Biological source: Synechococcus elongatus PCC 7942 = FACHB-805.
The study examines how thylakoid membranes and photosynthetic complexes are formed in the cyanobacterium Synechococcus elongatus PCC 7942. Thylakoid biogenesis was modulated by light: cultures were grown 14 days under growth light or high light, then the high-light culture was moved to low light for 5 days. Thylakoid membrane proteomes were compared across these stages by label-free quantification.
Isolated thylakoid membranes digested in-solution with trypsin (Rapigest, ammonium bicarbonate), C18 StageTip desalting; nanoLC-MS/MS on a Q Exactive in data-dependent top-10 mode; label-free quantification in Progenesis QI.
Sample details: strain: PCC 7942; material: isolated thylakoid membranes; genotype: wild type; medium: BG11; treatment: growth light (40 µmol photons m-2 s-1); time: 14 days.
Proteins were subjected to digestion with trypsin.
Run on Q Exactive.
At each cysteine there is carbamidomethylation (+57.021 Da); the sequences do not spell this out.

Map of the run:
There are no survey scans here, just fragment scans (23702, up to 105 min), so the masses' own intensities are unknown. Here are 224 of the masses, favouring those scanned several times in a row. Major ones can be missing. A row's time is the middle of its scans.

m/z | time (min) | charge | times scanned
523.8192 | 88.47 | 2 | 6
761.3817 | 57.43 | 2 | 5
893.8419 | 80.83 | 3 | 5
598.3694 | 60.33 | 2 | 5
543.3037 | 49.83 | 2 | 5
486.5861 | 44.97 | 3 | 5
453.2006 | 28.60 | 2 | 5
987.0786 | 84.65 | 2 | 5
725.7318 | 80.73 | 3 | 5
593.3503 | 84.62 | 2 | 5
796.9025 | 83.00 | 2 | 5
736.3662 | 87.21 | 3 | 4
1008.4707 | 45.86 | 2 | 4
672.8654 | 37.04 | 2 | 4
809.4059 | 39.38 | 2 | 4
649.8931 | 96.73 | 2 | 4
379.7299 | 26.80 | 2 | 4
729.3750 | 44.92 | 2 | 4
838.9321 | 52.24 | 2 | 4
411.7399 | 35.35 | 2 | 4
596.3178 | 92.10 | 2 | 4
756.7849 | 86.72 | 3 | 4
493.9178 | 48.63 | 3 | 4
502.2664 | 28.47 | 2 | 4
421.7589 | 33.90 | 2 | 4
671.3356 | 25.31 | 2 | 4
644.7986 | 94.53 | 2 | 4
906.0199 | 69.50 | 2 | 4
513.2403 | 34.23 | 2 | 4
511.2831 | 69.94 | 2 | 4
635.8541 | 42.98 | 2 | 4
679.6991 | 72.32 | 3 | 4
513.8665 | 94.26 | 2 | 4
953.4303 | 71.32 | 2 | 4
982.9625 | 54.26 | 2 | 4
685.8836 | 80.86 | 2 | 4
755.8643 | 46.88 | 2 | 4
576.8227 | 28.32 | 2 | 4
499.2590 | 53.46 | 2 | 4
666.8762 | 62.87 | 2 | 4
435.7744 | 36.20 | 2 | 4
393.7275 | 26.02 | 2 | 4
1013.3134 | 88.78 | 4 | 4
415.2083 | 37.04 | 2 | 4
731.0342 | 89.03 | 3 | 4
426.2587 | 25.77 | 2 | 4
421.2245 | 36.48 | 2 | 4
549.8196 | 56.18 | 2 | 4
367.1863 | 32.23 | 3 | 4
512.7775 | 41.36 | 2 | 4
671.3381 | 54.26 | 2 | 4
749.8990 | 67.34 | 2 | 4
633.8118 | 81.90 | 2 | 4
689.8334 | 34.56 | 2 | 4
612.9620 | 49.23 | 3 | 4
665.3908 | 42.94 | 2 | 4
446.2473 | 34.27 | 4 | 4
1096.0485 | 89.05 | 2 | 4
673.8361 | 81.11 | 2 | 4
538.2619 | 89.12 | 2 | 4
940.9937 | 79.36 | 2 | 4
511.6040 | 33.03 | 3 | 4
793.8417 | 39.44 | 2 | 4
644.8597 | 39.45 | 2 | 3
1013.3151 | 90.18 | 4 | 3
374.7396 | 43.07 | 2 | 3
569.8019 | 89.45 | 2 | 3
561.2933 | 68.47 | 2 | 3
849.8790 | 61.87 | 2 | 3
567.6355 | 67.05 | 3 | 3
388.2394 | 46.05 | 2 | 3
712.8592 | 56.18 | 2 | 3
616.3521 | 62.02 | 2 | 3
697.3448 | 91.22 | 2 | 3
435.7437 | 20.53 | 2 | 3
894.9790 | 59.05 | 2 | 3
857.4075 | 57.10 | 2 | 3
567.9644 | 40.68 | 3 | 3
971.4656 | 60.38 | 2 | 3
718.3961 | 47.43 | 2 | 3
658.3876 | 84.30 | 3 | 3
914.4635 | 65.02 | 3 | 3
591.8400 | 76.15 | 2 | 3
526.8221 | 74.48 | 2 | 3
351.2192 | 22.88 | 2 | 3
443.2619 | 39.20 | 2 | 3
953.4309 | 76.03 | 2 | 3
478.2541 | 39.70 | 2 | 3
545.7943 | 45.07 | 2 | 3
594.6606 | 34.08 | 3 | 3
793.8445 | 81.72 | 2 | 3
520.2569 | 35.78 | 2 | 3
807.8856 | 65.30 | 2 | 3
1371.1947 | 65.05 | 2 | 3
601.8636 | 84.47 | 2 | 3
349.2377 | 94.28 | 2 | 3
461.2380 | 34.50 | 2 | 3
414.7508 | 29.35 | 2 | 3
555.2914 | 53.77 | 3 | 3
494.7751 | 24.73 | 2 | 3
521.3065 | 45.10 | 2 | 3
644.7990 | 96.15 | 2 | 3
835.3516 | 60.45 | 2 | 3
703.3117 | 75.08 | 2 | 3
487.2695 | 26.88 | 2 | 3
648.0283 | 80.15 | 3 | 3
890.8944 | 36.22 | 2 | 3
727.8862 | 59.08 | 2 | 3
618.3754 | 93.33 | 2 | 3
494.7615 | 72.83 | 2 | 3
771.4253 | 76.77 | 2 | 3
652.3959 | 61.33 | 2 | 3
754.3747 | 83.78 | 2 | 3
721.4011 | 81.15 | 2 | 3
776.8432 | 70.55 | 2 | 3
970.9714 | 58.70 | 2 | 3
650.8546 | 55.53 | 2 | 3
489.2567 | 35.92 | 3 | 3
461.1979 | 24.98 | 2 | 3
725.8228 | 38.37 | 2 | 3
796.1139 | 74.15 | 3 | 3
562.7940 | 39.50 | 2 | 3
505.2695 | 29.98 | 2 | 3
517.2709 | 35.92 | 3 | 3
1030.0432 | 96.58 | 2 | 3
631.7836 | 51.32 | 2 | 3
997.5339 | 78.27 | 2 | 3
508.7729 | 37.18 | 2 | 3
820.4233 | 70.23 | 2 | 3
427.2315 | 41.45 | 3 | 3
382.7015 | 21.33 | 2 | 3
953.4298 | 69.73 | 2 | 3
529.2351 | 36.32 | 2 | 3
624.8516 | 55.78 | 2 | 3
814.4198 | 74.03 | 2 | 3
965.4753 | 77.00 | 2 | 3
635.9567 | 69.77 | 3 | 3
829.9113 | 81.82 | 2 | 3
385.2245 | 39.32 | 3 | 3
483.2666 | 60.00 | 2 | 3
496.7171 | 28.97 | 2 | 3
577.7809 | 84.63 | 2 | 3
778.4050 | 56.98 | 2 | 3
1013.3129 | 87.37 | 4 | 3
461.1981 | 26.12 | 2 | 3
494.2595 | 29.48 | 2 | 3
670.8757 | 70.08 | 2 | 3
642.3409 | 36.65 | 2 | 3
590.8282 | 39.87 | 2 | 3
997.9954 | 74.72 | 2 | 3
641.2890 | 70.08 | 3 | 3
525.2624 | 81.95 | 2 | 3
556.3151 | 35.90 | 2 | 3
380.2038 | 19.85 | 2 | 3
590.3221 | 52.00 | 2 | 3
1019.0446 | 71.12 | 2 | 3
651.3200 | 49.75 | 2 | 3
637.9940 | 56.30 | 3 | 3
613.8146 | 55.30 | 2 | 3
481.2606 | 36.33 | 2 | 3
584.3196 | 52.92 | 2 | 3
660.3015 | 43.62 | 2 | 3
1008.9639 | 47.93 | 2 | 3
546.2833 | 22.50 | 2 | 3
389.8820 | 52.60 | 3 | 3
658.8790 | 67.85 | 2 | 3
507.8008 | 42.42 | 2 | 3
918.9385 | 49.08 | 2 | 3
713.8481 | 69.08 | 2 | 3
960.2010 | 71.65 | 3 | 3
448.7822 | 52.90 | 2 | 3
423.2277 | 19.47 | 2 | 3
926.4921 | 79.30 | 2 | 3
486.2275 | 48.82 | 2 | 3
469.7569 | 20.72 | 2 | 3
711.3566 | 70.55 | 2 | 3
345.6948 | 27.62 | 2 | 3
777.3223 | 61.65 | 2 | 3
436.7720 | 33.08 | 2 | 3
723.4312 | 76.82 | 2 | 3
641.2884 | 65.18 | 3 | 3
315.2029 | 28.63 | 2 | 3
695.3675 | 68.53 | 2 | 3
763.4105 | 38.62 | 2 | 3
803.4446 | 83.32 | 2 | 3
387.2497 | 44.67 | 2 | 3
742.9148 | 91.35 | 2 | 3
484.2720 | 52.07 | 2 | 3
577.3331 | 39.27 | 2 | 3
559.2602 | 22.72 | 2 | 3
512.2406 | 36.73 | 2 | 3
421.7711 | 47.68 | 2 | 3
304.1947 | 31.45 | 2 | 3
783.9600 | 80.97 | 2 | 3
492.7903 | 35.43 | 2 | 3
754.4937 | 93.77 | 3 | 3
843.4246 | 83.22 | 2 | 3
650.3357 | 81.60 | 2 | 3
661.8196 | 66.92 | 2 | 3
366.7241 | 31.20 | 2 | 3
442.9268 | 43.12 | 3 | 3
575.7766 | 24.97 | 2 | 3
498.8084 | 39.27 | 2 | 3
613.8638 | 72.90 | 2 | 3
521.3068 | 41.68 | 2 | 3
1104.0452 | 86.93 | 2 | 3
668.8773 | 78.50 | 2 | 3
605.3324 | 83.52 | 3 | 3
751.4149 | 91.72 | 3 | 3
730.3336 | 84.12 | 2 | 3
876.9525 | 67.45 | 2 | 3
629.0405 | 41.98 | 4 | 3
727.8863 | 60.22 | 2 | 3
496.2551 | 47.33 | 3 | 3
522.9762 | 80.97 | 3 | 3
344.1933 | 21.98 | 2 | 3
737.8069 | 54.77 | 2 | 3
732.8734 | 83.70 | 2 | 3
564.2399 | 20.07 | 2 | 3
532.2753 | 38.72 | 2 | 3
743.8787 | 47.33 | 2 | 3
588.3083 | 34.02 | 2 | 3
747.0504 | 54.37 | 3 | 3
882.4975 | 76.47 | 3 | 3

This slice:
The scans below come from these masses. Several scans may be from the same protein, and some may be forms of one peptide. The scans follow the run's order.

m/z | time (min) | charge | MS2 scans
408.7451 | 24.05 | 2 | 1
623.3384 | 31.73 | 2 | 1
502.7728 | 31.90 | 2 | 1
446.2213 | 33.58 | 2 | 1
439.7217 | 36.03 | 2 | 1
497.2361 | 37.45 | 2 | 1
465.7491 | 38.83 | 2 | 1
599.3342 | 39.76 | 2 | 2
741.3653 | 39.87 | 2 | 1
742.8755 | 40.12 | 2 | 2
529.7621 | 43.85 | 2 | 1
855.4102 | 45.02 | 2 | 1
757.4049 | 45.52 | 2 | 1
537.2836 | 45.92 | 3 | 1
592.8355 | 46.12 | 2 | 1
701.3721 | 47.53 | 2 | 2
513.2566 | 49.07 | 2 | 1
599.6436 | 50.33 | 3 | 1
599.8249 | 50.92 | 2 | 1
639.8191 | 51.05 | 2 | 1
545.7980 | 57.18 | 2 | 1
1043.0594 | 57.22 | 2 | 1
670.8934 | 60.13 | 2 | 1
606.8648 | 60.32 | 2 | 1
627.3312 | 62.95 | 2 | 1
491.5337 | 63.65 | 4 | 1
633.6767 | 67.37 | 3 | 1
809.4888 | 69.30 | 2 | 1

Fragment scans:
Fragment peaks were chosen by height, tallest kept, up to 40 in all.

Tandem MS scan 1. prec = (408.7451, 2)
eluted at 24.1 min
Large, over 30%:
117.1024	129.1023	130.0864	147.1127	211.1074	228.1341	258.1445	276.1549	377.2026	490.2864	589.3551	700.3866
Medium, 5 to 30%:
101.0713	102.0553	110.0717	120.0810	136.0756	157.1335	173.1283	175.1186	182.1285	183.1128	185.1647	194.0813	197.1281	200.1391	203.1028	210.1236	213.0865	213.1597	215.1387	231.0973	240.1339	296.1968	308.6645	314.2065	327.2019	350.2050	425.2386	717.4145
Peptide candidates:
#1 VQVITEK	firm, 99%
From: ATP synthase subunit delta (atpH, Q31RF2)
Assigned peaks:
147.1127	y1+
276.1549	y2+
377.2026	y3+
490.2864	y4+
589.3551	y5+
717.4145	y6+
228.1341	b2+
327.2019	b3+
129.1023	y1-H2O+
130.0864	y1-NH3+
258.1445	y2-H2O+
700.3866	y6-NH3+
350.2050	y6-H2O++
210.1236	b2-H2O+
211.1074	b2-NH3+
200.1391	a2+
185.1647	internal-VI-CO
197.1281	internal-IT-H2O
203.1028	internal-TE-CO
213.0865	internal-TE-H2O
213.1597	internal-VI
215.1387	internal-IT
231.0973	internal-TE
296.1968	internal-VIT-H2O
314.2065	internal-VIT
101.0713	immonium Q
102.0553	immonium E

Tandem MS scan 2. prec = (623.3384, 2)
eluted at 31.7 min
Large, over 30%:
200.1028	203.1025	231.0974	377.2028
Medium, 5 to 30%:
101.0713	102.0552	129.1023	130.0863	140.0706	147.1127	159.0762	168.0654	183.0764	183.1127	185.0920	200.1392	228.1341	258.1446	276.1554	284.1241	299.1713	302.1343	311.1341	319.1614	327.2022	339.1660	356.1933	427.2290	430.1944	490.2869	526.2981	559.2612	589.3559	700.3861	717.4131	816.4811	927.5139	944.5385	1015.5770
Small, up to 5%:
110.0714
Compared with scan 1, this peptide measures about 429.19 Da heavier. Shared peaks include scan 1's y1+, y2+, y3+, y4+, y5+ and y6+.
Peptide candidates:
#1 TEAQVQVITEK	firm, 99%
From: ATP synthase subunit delta (atpH, Q31RF2)
Assigned peaks:
147.1127	y1+
276.1554	y2+
377.2028	y3+
490.2869	y4+
589.3559	y5+
717.4131	y6+
816.4811	y7+
944.5385	y8+
1015.5770	y9+
231.0974	b2+
302.1343	b3+
430.1944	b4+
129.1023	y1-H2O+
130.0863	y1-NH3+
258.1446	y2-H2O+
700.3861	y6-NH3+
927.5139	y8-NH3+
284.1241	b3-H2O+
203.1025	a2+
200.1028	internal-AQ
200.1392	internal-QV-CO
228.1341	internal-QV
299.1713	internal-AQV
327.2022	internal-VQV
356.1933	internal-QVQ
427.2290	internal-AQVQ
101.0713	immonium Q
102.0552	immonium E

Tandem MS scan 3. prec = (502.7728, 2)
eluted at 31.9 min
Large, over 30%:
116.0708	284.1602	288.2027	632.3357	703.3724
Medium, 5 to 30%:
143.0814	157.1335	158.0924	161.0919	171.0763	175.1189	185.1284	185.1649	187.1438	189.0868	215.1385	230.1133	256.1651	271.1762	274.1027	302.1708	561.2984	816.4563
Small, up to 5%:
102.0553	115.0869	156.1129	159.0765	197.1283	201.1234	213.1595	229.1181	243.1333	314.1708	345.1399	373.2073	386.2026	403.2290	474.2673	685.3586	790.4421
Peptide candidates:
#1 STLAASADLR	firm, 99%
From: ATP synthase subunit delta (atpH, Q31RF2)
Assigned peaks:
175.1189	y1+
288.2027	y2+
403.2290	y3+
474.2673	y4+
561.2984	y5+
632.3357	y6+
703.3724	y7+
816.4563	y8+
189.0868	b2+
302.1708	b3+
373.2073	b4+
158.0924	y1-NH3+
271.1762	y2-NH3+
386.2026	y3-NH3+
685.3586	y7-H2O+
171.0763	b2-H2O+
284.1602	b3-H2O+
161.0919	a2+
115.0869	internal-AA-CO
143.0814	internal-AA
157.1335	internal-LA-CO
159.0765	internal-AS
185.1284	internal-LA
187.1438	internal-TL-CO
197.1283	internal-TL-H2O
201.1234	internal-DL-CO
215.1385	internal-TL
229.1181	internal-DL
230.1133	internal-AAS
256.1651	internal-LAA
274.1027	internal-SAD
345.1399	internal-ASAD

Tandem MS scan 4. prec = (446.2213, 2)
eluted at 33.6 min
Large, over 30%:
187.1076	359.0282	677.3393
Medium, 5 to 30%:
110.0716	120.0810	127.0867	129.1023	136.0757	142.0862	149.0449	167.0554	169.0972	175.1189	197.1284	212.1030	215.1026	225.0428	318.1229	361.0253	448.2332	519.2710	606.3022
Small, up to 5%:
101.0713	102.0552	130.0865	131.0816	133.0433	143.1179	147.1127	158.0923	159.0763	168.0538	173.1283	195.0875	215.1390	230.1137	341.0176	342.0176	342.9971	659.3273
Peptide candidates:
#1 DVASALCR	firm, 99%
From: Uncharacterized protein (SEA0044, Q8GIS8)
Assigned peaks:
175.1189	y1+
448.2332	y3+
519.2710	y4+
606.3022	y5+
677.3393	y6+
215.1026	b2+
158.0923	y1-NH3+
318.1229	y2-NH3+
659.3273	y6-H2O+
187.1076	a2+
131.0816	internal-AS-CO
159.0763	internal-AS
212.1030	internal-ASA-H2O
230.1137	internal-ASA
133.0433	immonium C(cam)

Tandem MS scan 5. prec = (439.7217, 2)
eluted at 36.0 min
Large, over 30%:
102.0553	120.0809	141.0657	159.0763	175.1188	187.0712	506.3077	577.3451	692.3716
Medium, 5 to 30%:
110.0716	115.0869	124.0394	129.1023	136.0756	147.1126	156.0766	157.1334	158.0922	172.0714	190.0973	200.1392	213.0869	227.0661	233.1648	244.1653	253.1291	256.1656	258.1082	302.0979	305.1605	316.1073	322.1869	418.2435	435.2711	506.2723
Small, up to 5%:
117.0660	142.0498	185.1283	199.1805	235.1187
Peptide candidates:
#1 GEDAALFR	firm, 99%
From: ATP synthase subunit delta (atpH, Q31RF2)
Assigned peaks:
175.1188	y1+
322.1869	y2+
435.2711	y3+
506.3077	y4+
577.3451	y5+
692.3716	y6+
187.0712	b2+
302.0979	b3+
158.0922	y1-NH3+
305.1605	y2-NH3+
418.2435	y3-NH3+
159.0763	a2+
157.1334	internal-AL-CO
185.1283	internal-AL
256.1656	internal-AAL
258.1082	internal-DAA
102.0553	immonium E
120.0809	immonium F

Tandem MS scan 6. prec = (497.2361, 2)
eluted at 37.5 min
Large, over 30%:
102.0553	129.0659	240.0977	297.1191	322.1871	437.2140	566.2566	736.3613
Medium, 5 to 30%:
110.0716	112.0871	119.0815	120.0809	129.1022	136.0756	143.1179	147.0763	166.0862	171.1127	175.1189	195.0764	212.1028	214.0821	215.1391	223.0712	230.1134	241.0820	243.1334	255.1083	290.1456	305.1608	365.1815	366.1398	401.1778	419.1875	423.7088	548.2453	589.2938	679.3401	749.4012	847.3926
Peptide candidates:
#1 EQGLEDRF	firm, 99%
From: ATP synthase subunit delta (atpH, Q31RF2)
Assigned peaks:
166.0862	y1+
322.1871	y2+
437.2140	y3+
566.2566	y4+
679.3401	y5+
736.3613	y6+
305.1608	y2-NH3+
548.2453	y4-H2O+
847.3926	y7-NH3+
423.7088	y7-H2O++
240.0977	b2-H2O+
241.0820	b2-NH3+
297.1191	b3-H2O+
102.0553	a1+
230.1134	a2+
143.1179	internal-GL-CO
171.1127	internal-GL
215.1391	internal-LE-CO
243.1334	internal-LE
401.1778	internal-EDR
112.0871	immonium R-NH3
120.0809	immonium F

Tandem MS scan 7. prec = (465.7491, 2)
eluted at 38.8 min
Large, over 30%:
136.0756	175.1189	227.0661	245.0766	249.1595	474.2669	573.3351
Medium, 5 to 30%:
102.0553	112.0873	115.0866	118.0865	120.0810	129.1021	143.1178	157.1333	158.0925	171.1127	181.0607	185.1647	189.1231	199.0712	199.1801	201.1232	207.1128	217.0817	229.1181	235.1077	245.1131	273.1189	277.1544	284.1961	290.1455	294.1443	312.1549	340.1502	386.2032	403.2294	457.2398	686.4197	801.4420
Peptide candidates:
#1 EDIVALDR	firm, 99%
From: protein-tyrosine-phosphatase (sek0007, Q8GMS9)
Assigned peaks:
175.1189	y1+
290.1455	y2+
403.2294	y3+
474.2669	y4+
573.3351	y5+
686.4197	y6+
801.4420	y7+
245.0766	b2+
158.0925	y1-NH3+
273.1189	y2-NH3+
386.2032	y3-NH3+
227.0661	b2-H2O+
340.1502	b3-H2O+
102.0553	a1+
217.0817	a2+
143.1178	internal-VA-CO
171.1127	internal-VA
201.1232	internal-DI-CO
229.1181	internal-DI
284.1961	internal-IVA
112.0873	immonium R-NH3

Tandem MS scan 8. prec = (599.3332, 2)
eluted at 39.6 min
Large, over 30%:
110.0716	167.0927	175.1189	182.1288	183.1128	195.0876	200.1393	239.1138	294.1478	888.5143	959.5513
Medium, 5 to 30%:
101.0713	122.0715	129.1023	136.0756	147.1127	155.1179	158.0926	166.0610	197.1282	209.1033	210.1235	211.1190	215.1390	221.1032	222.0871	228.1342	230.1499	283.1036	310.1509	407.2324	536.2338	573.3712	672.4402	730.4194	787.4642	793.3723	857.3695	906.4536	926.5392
Peptide candidates:
#1 THATDVLTLAR	firm, 99%
From: Chromophore lyase CpcT/CpeT (cpcT, A0A0H3K745)
Assigned peaks:
175.1189	y1+
573.3712	y5+
672.4402	y6+
787.4642	y7+
888.5143	y8+
959.5513	y9+
239.1138	b2+
310.1509	b3+
158.0926	y1-NH3+
221.1032	b2-H2O+
211.1190	a2+
197.1282	internal-LT-H2O
209.1033	internal-HA
215.1390	internal-LT
110.0716	immonium H

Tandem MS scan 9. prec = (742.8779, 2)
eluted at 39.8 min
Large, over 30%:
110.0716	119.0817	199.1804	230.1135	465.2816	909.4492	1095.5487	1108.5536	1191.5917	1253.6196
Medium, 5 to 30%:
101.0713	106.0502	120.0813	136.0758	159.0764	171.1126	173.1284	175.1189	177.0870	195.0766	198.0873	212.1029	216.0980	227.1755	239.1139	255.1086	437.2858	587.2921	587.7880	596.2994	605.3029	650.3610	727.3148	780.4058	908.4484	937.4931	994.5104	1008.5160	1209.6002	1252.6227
Peptide candidates:
#1 TQGTSVEESQFLR selected as M+3	tentative, 50%
From: Uncharacterized protein (SEA0044, Q8GIS8), if the peptide is right
Assigned peaks:
175.1189	y1+
650.3610	y5+
908.4484	y7+
1252.6227	y11+
230.1135	b2+
212.1029	b2-H2O+
101.0713	immonium Q
120.0813	immonium F
909.4492	y7+ isotope
1253.6196	y11+ isotope

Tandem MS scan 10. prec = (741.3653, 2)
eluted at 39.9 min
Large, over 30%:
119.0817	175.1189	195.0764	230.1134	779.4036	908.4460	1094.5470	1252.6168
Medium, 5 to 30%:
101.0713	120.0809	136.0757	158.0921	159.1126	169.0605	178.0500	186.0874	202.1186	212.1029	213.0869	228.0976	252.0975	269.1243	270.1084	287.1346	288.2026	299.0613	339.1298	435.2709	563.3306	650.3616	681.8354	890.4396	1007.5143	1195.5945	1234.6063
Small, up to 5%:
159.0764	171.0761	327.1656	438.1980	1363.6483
Peptide candidates:
#1 TQGTSVEESQFLR	firm, 99%
From: Uncharacterized protein (SEA0044, Q8GIS8)
Assigned peaks:
175.1189	y1+
288.2026	y2+
435.2709	y3+
563.3306	y4+
650.3616	y5+
779.4036	y6+
908.4460	y7+
1007.5143	y8+
1094.5470	y9+
1195.5945	y10+
1252.6168	y11+
230.1134	b2+
287.1346	b3+
158.0921	y1-NH3+
890.4396	y7-H2O+
1234.6063	y11-H2O+
1363.6483	y12-NH3+
681.8354	y12-H2O++
212.1029	b2-H2O+
213.0869	b2-NH3+
269.1243	b3-H2O+
270.1084	b3-NH3+
202.1186	a2+
159.0764	internal-GT
186.0874	internal-QG
101.0713	immonium Q
120.0809	immonium F

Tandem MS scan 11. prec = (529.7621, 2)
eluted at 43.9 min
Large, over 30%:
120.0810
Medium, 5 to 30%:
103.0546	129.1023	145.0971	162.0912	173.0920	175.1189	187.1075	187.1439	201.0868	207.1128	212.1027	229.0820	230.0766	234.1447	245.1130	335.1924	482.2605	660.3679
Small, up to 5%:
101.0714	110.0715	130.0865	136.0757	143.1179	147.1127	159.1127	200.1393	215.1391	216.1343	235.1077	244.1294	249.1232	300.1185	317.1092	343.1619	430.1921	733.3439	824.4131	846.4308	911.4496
Peptide candidates:
#1 FSDNIFTSK	firm, 99%
From: Uncharacterized protein (SEA0044, Q8GIS8)
Assigned peaks:
147.1127	y1+
234.1447	y2+
335.1924	y3+
482.2605	y4+
824.4131	y7+
911.4496	y8+
235.1077	b2+
129.1023	y1-H2O+
130.0865	y1-NH3+
216.1343	y2-H2O+
207.1128	a2+
230.0766	internal-DN
249.1232	internal-FT
317.1092	internal-SDN
343.1619	internal-DNI
430.1921	internal-SDNI
120.0810	immonium F

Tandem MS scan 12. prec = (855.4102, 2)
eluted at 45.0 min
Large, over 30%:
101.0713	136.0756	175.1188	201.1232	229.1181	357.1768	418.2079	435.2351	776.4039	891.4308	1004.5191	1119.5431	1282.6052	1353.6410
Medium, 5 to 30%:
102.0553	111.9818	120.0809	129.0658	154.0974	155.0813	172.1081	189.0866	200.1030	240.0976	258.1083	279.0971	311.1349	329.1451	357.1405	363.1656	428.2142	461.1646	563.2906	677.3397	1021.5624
Peptide candidates:
#1 VEQAYDLDVNQPYR	firm, 99%
From: Chromophore lyase CpcT/CpeT (cpcT, A0A0H3K745)
Assigned peaks:
175.1188	y1+
435.2351	y3+
563.2906	y4+
677.3397	y5+
776.4039	y6+
891.4308	y7+
1004.5191	y8+
1119.5431	y9+
1282.6052	y10+
1353.6410	y11+
229.1181	b2+
357.1768	b3+
428.2142	b4+
418.2079	y3-NH3+
201.1232	a2+
172.1081	internal-QA-CO
200.1030	internal-QA
240.0976	internal-EQ-H2O
258.1083	internal-EQ
279.0971	internal-YD
311.1349	internal-EQA-H2O
329.1451	internal-EQA
363.1656	internal-QAY
101.0713	immonium Q
102.0553	immonium E
136.0756	immonium Y

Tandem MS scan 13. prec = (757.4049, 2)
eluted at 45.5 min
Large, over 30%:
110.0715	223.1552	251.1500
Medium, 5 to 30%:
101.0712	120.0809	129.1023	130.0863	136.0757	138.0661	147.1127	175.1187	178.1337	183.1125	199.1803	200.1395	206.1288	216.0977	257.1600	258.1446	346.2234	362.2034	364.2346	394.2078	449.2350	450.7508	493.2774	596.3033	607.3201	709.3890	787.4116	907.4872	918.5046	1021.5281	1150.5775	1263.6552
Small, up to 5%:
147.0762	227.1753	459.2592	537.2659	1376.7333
Peptide candidates:
#1 HLLENPTLFSSQK	firm, 99%
From: ATP synthase subunit delta (atpH, Q31RF2)
Assigned peaks:
147.1127	y1+
362.2034	y3+
449.2350	y4+
596.3033	y5+
709.3890	y6+
907.4872	y8+
1021.5281	y9+
1150.5775	y10+
1263.6552	y11+
1376.7333	y12+
251.1500	b2+
364.2346	b3+
493.2774	b4+
607.3201	b5+
918.5046	b8+
129.1023	y1-H2O+
130.0863	y1-NH3+
257.1600	y2-H2O+
258.1446	y2-NH3+
346.2234	b3-H2O+
787.4116	b7-H2O+
394.2078	b7-H2O++
450.7508	b8-H2O++
223.1552	a2+
199.1803	internal-LL-CO
216.0977	internal-SQ
227.1753	internal-LL
459.2592	internal-PTLF
101.0712	immonium Q
110.0715	immonium H
120.0809	immonium F

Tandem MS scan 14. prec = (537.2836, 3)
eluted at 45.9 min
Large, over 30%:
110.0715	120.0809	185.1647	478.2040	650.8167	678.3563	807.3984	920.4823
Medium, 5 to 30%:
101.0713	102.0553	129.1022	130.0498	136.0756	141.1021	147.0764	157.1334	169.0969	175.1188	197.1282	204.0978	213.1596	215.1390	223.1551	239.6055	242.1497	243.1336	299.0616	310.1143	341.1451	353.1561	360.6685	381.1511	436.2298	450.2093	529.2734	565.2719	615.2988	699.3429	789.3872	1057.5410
Peptide candidates:
#1 LVPAGDHIEIENFR	firm, 99%
From: Chromophore lyase CpcT/CpeT (cpcT, A0A0H3K745)
Assigned peaks:
175.1188	y1+
436.2298	y3+
565.2719	y4+
678.3563	y5+
807.3984	y6+
920.4823	y7+
1057.5410	y8+
529.2734	y8++
615.2988	y10++
650.8167	y11++
699.3429	y12++
213.1596	b2+
789.3872	y6-H2O+
185.1647	a2+
141.1021	internal-PA-CO
169.0969	internal-PA
197.1282	internal-VP
215.1390	internal-IE-CO
243.1336	internal-IE
310.1143	internal-GDH
341.1451	internal-PAGD
381.1511	internal-AGDH
478.2040	internal-PAGDH
102.0553	immonium E
110.0715	immonium H
120.0809	immonium F

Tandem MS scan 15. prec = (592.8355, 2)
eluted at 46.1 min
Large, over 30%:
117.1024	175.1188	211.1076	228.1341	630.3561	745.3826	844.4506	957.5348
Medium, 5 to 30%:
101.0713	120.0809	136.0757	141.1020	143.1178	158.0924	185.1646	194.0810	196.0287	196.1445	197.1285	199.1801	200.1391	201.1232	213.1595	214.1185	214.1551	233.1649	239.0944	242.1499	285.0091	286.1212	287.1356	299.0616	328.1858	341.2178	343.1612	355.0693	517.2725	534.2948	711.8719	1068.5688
Peptide candidates:
#1 VQIVDINVER	firm, 99%
From: Alanine dehydrogenase (Synpcc7942_1760, Q31MC9)
Assigned peaks:
175.1188	y1+
517.2725	y4+
630.3561	y5+
745.3826	y6+
844.4506	y7+
957.5348	y8+
228.1341	b2+
341.2178	b3+
158.0924	y1-NH3+
287.1356	y2-NH3+
1068.5688	y9-NH3+
534.2948	y9-H2O++
211.1076	b2-NH3+
200.1391	a2+
185.1646	internal-IV-CO
213.1595	internal-IV
214.1185	internal-NV
214.1551	internal-QI-CO
242.1499	internal-QI
328.1858	internal-IVD
343.1612	internal-DIN
101.0713	immonium Q

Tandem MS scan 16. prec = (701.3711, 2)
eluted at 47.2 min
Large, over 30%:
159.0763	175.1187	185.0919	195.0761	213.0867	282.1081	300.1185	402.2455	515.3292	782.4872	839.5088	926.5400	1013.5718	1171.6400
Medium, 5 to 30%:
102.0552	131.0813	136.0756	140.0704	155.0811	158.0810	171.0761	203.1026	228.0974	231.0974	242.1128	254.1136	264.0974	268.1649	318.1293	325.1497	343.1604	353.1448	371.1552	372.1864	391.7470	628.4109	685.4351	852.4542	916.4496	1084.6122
Peptide candidates:
#1 ETSASSGPGLLGGLR	firm, 99%
From: CheA signal transduction histidine kinases, no good domain identification (Synpcc7942_2438, Q31KF1)
Assigned peaks:
175.1187	y1+
402.2455	y4+
515.3292	y5+
628.4109	y6+
685.4351	y7+
782.4872	y8+
391.7470	y8++
839.5088	y9+
926.5400	y10+
1013.5718	y11+
1084.6122	y12+
1171.6400	y13+
231.0974	b2+
318.1293	b3+
213.0867	b2-H2O+
300.1185	b3-H2O+
371.1552	b4-H2O+
102.0552	a1+
203.1026	a2+
131.0813	internal-SA-CO
155.0811	internal-GP
159.0763	internal-SA
242.1128	internal-SGP
268.1649	internal-PGL

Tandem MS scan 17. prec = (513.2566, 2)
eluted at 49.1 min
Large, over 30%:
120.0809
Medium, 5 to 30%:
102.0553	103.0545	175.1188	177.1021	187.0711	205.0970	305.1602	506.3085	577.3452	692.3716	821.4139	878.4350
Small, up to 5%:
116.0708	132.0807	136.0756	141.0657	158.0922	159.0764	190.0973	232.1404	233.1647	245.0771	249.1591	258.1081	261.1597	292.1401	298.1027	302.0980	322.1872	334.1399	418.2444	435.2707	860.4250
Relative to scan 5, this peptide measures about 147.07 Da heavier. Shared peaks include that scan's y1+, y2+, y3+, y4+, y5+ and y6+. Shifted by that mass: scan 5's b2+ to 334.1399 (b3+ here).
Peptide candidates:
#1 FGEDAALFR	firm, 99%
From: ATP synthase subunit delta (atpH, Q31RF2)
Assigned peaks:
175.1188	y1+
322.1872	y2+
435.2707	y3+
506.3085	y4+
577.3452	y5+
692.3716	y6+
821.4139	y7+
878.4350	y8+
205.0970	b2+
334.1399	b3+
158.0922	y1-NH3+
305.1602	y2-NH3+
418.2444	y3-NH3+
860.4250	y8-H2O+
177.1021	a2+
159.0764	internal-GE-CO
187.0711	internal-GE
233.1647	internal-LF-CO
245.0771	internal-ED
258.1081	internal-DAA
261.1597	internal-LF
302.0980	internal-GED
102.0553	immonium E
120.0809	immonium F

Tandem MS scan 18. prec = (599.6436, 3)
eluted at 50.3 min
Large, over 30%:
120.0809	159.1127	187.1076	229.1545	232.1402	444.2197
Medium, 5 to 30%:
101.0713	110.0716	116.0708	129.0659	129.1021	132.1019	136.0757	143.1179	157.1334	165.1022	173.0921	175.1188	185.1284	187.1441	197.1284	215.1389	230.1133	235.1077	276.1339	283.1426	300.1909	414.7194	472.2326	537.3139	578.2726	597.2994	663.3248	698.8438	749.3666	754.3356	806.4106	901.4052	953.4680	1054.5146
Peptide candidates: no reliable match

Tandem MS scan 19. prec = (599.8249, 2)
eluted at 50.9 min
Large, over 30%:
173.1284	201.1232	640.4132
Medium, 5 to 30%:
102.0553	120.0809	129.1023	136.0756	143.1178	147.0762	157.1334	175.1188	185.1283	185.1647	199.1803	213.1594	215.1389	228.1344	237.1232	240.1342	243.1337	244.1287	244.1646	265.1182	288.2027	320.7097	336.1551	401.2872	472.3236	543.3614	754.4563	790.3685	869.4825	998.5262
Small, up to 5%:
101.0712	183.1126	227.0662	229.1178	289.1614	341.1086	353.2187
Peptide candidates:
#1 SLEDNPAALLR	firm, 99%
From: Peptidase M50 domain-containing protein (Synpcc7942_0087, Q31S50)
Assigned peaks:
175.1188	y1+
288.2027	y2+
401.2872	y3+
472.3236	y4+
543.3614	y5+
640.4132	y6+
320.7097	y6++
754.4563	y7+
869.4825	y8+
998.5262	y9+
201.1232	b2+
183.1126	b2-H2O+
173.1284	a2+
157.1334	internal-AL-CO
185.1283	internal-AL
215.1389	internal-LE-CO
240.1342	internal-PAA
243.1337	internal-LE
353.2187	internal-PAAL
102.0553	immonium E

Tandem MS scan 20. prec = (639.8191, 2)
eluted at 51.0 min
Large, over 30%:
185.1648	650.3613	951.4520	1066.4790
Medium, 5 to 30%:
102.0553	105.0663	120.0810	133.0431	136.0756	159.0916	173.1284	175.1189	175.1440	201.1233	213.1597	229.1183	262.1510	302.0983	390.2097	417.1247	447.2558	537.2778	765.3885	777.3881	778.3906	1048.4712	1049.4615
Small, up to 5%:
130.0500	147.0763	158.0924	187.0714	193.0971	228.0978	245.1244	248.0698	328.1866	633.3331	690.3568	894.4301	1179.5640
Peptide candidates:
#1 VIDGEDLFGASR	firm, 99%
From: Chromophore lyase CpcT/CpeT (cpcT, A0A0H3K745)
Assigned peaks:
175.1189	y1+
262.1510	y2+
390.2097	y4+
537.2778	y5+
650.3613	y6+
765.3885	y7+
894.4301	y8+
951.4520	y9+
1066.4790	y10+
1179.5640	y11+
213.1597	b2+
328.1866	b3+
158.0924	y1-NH3+
245.1244	y2-NH3+
633.3331	y6-NH3+
1048.4712	y10-H2O+
1049.4615	y10-NH3+
185.1648	a2+
187.0714	internal-GE
201.1233	internal-ID-CO
229.1183	internal-ID
302.0983	internal-DGE
417.1247	internal-DGED
102.0553	immonium E
120.0810	immonium F

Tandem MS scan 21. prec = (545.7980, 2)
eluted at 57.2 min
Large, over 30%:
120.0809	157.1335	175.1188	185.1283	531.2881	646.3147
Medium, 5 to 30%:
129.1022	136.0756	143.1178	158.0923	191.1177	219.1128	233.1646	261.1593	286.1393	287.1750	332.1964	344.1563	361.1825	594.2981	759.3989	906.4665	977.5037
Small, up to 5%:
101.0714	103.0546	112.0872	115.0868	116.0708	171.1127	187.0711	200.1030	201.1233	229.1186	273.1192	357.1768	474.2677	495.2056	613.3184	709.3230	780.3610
Peptide candidates:
#1 IAFLDGIADR	firm, 99%
From: ATP synthase subunit delta (atpH, Q31RF2)
Assigned peaks:
175.1188	y1+
361.1825	y3+
474.2677	y4+
531.2881	y5+
646.3147	y6+
759.3989	y7+
906.4665	y8+
977.5037	y9+
185.1283	b2+
332.1964	b3+
158.0923	y1-NH3+
273.1192	y2-NH3+
344.1563	y3-NH3+
157.1335	a2+
143.1178	internal-GI-CO
171.1127	internal-GI
187.0711	internal-AD
191.1177	internal-AF-CO
201.1233	internal-LD-CO
219.1128	internal-AF
229.1186	internal-LD
233.1646	internal-FL-CO
261.1593	internal-FL
286.1393	internal-LDG
357.1768	internal-DGIA
112.0872	immonium R-NH3
120.0809	immonium F

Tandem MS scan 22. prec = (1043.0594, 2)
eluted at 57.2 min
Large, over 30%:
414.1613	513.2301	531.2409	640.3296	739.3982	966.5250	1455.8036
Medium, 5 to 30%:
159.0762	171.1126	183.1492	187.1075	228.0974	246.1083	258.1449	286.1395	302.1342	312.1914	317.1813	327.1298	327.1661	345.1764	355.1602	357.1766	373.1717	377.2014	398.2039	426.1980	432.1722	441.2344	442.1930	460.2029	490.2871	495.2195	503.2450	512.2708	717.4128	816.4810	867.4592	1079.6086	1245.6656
Relative to scan 2, the neutral mass is about 839.44 Da heavier. Recurring here: that scan's y3+, y4+, y6+ and y7+.
Peptide candidates:
#1 ADVSSAVPLTEAQVQVITEK	firm, 98%
From: ATP synthase subunit delta (atpH, Q31RF2)
Assigned peaks:
377.2014	y3+
490.2871	y4+
717.4128	y6+
816.4810	y7+
1245.6656	y11+
1455.8036	y13+
286.1395	b3+
373.1717	b4+
460.2029	b5+
531.2409	b6+
355.1602	b4-H2O+
442.1930	b5-H2O+
513.2301	b6-H2O+
159.0762	a2+
258.1449	a3+
345.1764	a4+
503.2450	a6+
171.1126	internal-AV
187.1075	internal-VS
228.0974	internal-SSA-H2O
246.1083	internal-SSA
302.1342	internal-DVS
312.1914	internal-PLT
441.2344	internal-PLTE
512.2708	internal-PLTEA
640.3296	internal-PLTEAQ

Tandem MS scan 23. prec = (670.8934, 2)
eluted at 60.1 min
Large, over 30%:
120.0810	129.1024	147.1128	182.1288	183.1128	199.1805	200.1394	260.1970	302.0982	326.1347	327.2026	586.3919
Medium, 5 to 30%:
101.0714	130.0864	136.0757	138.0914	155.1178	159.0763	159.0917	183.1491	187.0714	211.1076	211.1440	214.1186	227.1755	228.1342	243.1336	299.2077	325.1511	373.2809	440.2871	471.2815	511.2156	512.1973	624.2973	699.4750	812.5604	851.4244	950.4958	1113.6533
Peptide candidates:
#1 QVDADLLGGVIIK	firm, 99%
From: ATP synthase subunit delta (atpH, Q31RF2)
Assigned peaks:
147.1128	y1+
260.1970	y2+
373.2809	y3+
586.3919	y6+
699.4750	y7+
812.5604	y8+
1113.6533	y11+
228.1342	b2+
129.1024	y1-H2O+
130.0864	y1-NH3+
211.1076	b2-NH3+
325.1511	b3-H2O+
326.1347	b3-NH3+
511.2156	b5-H2O+
512.1973	b5-NH3+
624.2973	b6-H2O+
851.4244	b9-H2O+
950.4958	b10-H2O+
101.0714	a1+
200.1394	a2+
159.0763	internal-DA-CO
187.0714	internal-DA
199.1805	internal-LL-CO
214.1186	internal-GGV
227.1755	internal-LL
302.0982	internal-DAD
327.2026	internal-LGGV

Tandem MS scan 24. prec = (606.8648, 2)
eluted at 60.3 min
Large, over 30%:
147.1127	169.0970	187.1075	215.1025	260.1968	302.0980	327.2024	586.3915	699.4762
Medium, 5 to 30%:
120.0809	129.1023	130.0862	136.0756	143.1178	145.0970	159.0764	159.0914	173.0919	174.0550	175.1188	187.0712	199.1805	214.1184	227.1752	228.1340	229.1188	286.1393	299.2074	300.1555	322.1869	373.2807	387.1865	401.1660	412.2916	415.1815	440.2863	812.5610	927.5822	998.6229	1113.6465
Against scan 23, this peptide measures about 128.06 Da lighter. The peaks in common include scan 23's y1+, y2+, y3+, y6+, y7+, y8+ and y11+.
Peptide candidates:
#1 VDADLLGGVIIK	firm, 99%
From: ATP synthase subunit delta (atpH, Q31RF2)
Assigned peaks:
147.1127	y1+
260.1968	y2+
373.2807	y3+
586.3915	y6+
699.4762	y7+
812.5610	y8+
927.5822	y9+
998.6229	y10+
1113.6465	y11+
215.1025	b2+
286.1393	b3+
401.1660	b4+
129.1023	y1-H2O+
130.0862	y1-NH3+
187.1075	a2+
159.0764	internal-DA-CO
187.0712	internal-DA
199.1805	internal-LL-CO
214.1184	internal-GGV
227.1752	internal-LL
228.1340	internal-LGG
229.1188	internal-DL
300.1555	internal-ADL
302.0980	internal-DAD
327.2024	internal-LGGV
415.1815	internal-DADL

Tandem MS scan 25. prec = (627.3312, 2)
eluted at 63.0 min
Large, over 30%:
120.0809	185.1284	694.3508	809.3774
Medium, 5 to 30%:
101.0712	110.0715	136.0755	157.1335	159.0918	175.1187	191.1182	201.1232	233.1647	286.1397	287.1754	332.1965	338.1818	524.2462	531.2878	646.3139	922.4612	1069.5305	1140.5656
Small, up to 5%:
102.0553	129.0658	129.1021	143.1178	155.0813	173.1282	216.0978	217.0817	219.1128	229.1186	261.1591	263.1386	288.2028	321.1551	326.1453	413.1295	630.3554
Compared with scan 21, this peptide measures about 163.07 Da heavier. The peaks in common include that scan's b2+ and b3+. Moved by the same mass: that scan's y1+ to 338.1818 (y2+ here), y3+ to 524.2462 (y4+ here), y5+ to 694.3508 (y6+ here), y6+ to 809.3774 (y7+ here), y7+ to 922.4612 (y8+ here).
Peptide candidates:
#1 IAFLDGIADRY	firm, 99%
From: ATP synthase subunit delta (atpH, Q31RF2)
Assigned peaks:
338.1818	y2+
524.2462	y4+
694.3508	y6+
809.3774	y7+
922.4612	y8+
1069.5305	y9+
1140.5656	y10+
185.1284	b2+
332.1965	b3+
321.1551	y2-NH3+
157.1335	a2+
191.1182	internal-AF-CO
201.1232	internal-LD-CO
219.1128	internal-AF
229.1186	internal-LD
233.1647	internal-FL-CO
261.1591	internal-FL
286.1397	internal-LDG
120.0809	immonium F
136.0755	immonium Y

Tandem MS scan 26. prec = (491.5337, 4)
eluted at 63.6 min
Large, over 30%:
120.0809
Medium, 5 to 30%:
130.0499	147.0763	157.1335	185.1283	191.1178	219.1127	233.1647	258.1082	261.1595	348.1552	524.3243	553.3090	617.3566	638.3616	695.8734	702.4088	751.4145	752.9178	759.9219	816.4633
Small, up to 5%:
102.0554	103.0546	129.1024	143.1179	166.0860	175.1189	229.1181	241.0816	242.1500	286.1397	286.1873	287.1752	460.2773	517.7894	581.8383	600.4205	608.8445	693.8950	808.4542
Peptide candidates:
#1 IAFLDGIADRYQALLRK	firm, 99%
From: ATP synthase subunit delta (atpH, Q31RF2)
Assigned peaks:
600.4205	y5+
524.3243	y8++
581.8383	y9++
617.3566	y10++
702.4088	y12++
759.9219	y13++
816.4633	y14++
185.1283	b2+
129.1024	y1-H2O+
286.1873	y2-NH3+
608.8445	y10-NH3++
693.8950	y12-NH3++
751.4145	y13-NH3++
157.1335	a2+
191.1178	internal-AF-CO
219.1127	internal-AF
229.1181	internal-LD
233.1647	internal-FL-CO
242.1500	internal-GIA
261.1595	internal-FL
286.1397	internal-LDG
120.0809	immonium F

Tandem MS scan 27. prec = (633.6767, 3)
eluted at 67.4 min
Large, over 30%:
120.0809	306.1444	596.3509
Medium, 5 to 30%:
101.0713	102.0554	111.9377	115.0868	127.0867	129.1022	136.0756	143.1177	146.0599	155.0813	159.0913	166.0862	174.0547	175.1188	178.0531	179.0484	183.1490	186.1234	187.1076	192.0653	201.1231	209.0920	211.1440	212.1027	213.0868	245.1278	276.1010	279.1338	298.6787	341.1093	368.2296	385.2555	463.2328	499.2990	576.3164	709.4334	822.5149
Peptide candidates:
#1 EDNAGKPFFALIPNPLR	good, 90%
From: Peptidase M50 domain-containing protein (Synpcc7942_0087, Q31S50)
Assigned peaks:
175.1188	y1+
385.2555	y3+
499.2990	y4+
596.3509	y5+
298.6787	y5++
709.4334	y6+
822.5149	y7+
368.2296	y3-NH3+
341.1093	b3-H2O+
102.0554	a1+
183.1490	internal-IP-CO
186.1234	internal-GK
211.1440	internal-IP
212.1027	internal-PN
245.1278	internal-PF
463.2328	internal-PFFA
576.3164	internal-PFFAL
120.0809	immonium F

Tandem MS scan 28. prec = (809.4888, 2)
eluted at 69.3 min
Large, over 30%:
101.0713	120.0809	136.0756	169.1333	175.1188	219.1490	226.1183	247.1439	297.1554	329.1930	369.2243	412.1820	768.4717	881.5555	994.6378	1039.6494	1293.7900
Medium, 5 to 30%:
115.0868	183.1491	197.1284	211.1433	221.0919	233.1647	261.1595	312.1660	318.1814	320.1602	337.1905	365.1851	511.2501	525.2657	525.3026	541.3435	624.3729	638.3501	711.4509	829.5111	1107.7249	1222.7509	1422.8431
Peptide candidates:
#1 VPQADLLIGAVLVPGR	firm, 99%
From: Alanine dehydrogenase (Synpcc7942_1760, Q31MC9)
Assigned peaks:
175.1188	y1+
329.1930	y3+
541.3435	y5+
711.4509	y7+
768.4717	y8+
881.5555	y9+
994.6378	y10+
1107.7249	y11+
1222.7509	y12+
1293.7900	y13+
197.1284	b2+
511.2501	b5+
312.1660	y3-NH3+
169.1333	a2+
297.1554	internal-PQA
412.1820	internal-PQAD
525.2657	internal-PQADL
638.3501	internal-PQADLL
101.0713	immonium Q

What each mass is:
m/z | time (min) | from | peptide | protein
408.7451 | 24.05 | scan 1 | VQVITEK | atpH
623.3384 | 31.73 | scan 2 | TEAQVQVITEK | atpH
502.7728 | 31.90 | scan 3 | STLAASADLR | atpH
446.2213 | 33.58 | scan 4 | DVASALCR | Uncharacterized protein (Q8GIS8)
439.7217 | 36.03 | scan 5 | GEDAALFR | atpH
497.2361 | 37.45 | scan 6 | EQGLEDRF | atpH
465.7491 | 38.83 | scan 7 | EDIVALDR | protein-tyrosine-phosphatase (Q8GMS9)
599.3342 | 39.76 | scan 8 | THATDVLTLAR | cpcT
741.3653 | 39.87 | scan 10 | TQGTSVEESQFLR | Uncharacterized protein (Q8GIS8)
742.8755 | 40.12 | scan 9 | TQGTSVEESQFLR selected as M+3 (only a guess) | Uncharacterized protein (Q8GIS8), if the peptide is right
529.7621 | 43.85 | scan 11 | FSDNIFTSK | Uncharacterized protein (Q8GIS8)
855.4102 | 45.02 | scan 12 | VEQAYDLDVNQPYR | cpcT
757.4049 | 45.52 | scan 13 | HLLENPTLFSSQK | atpH
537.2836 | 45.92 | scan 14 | LVPAGDHIEIENFR | cpcT
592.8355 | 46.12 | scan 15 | VQIVDINVER | Alanine dehydrogenase (Q31MC9)
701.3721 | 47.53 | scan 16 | ETSASSGPGLLGGLR | CheA signal transduction histidine kinases, no good domain identification (Q31KF1)
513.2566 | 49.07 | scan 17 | FGEDAALFR | atpH
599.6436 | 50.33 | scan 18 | unknown | -
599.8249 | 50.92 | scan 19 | SLEDNPAALLR | Peptidase M50 domain-containing protein (Q31S50)
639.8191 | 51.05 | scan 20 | VIDGEDLFGASR | cpcT
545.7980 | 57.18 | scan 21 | IAFLDGIADR | atpH
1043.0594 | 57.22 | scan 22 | ADVSSAVPLTEAQVQVITEK | atpH
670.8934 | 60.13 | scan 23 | QVDADLLGGVIIK | atpH
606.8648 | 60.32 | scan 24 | VDADLLGGVIIK | atpH
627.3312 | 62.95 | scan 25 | IAFLDGIADRY | atpH
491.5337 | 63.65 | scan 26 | IAFLDGIADRYQALLRK | atpH
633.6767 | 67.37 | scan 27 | EDNAGKPFFALIPNPLR | Peptidase M50 domain-containing protein (Q31S50)
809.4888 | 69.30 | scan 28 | VPQADLLIGAVLVPGR | Alanine dehydrogenase (Q31MC9)

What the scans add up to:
- Scans 1, 2, 3, 5, 6, 13, 17, 21, 22, 23, 24, 25 and 26: 13 peptides of ATP synthase subunit delta (atpH, Q31RF2). These scans cover residues 21-59, 88-104, 111-130 and 145-157 of its 180 residues.
- Scans 4, 10 and 11: 3 peptides of Uncharacterized protein (SEA0044, Q8GIS8). These scans cover residues 60-72, 83-90 and 133-141 of its 197 residues. Scan 9 may belong here too.
- Scans 8, 12, 14 and 20: 4 peptides of Chromophore lyase CpcT/CpeT (cpcT, A0A0H3K745). These scans cover residues 2-12, 53-66 and 72-97 of its 197 residues.
- Scans 15 and 28: 2 peptides of Alanine dehydrogenase (Synpcc7942_1760, Q31MC9). These scans cover residues 193-202 and 228-243 of its 363 residues.
- Scans 19 and 27: 2 peptides of Peptidase M50 domain-containing protein (Synpcc7942_0087, Q31S50). These scans cover residues 182-198 and 244-254 of its 503 residues.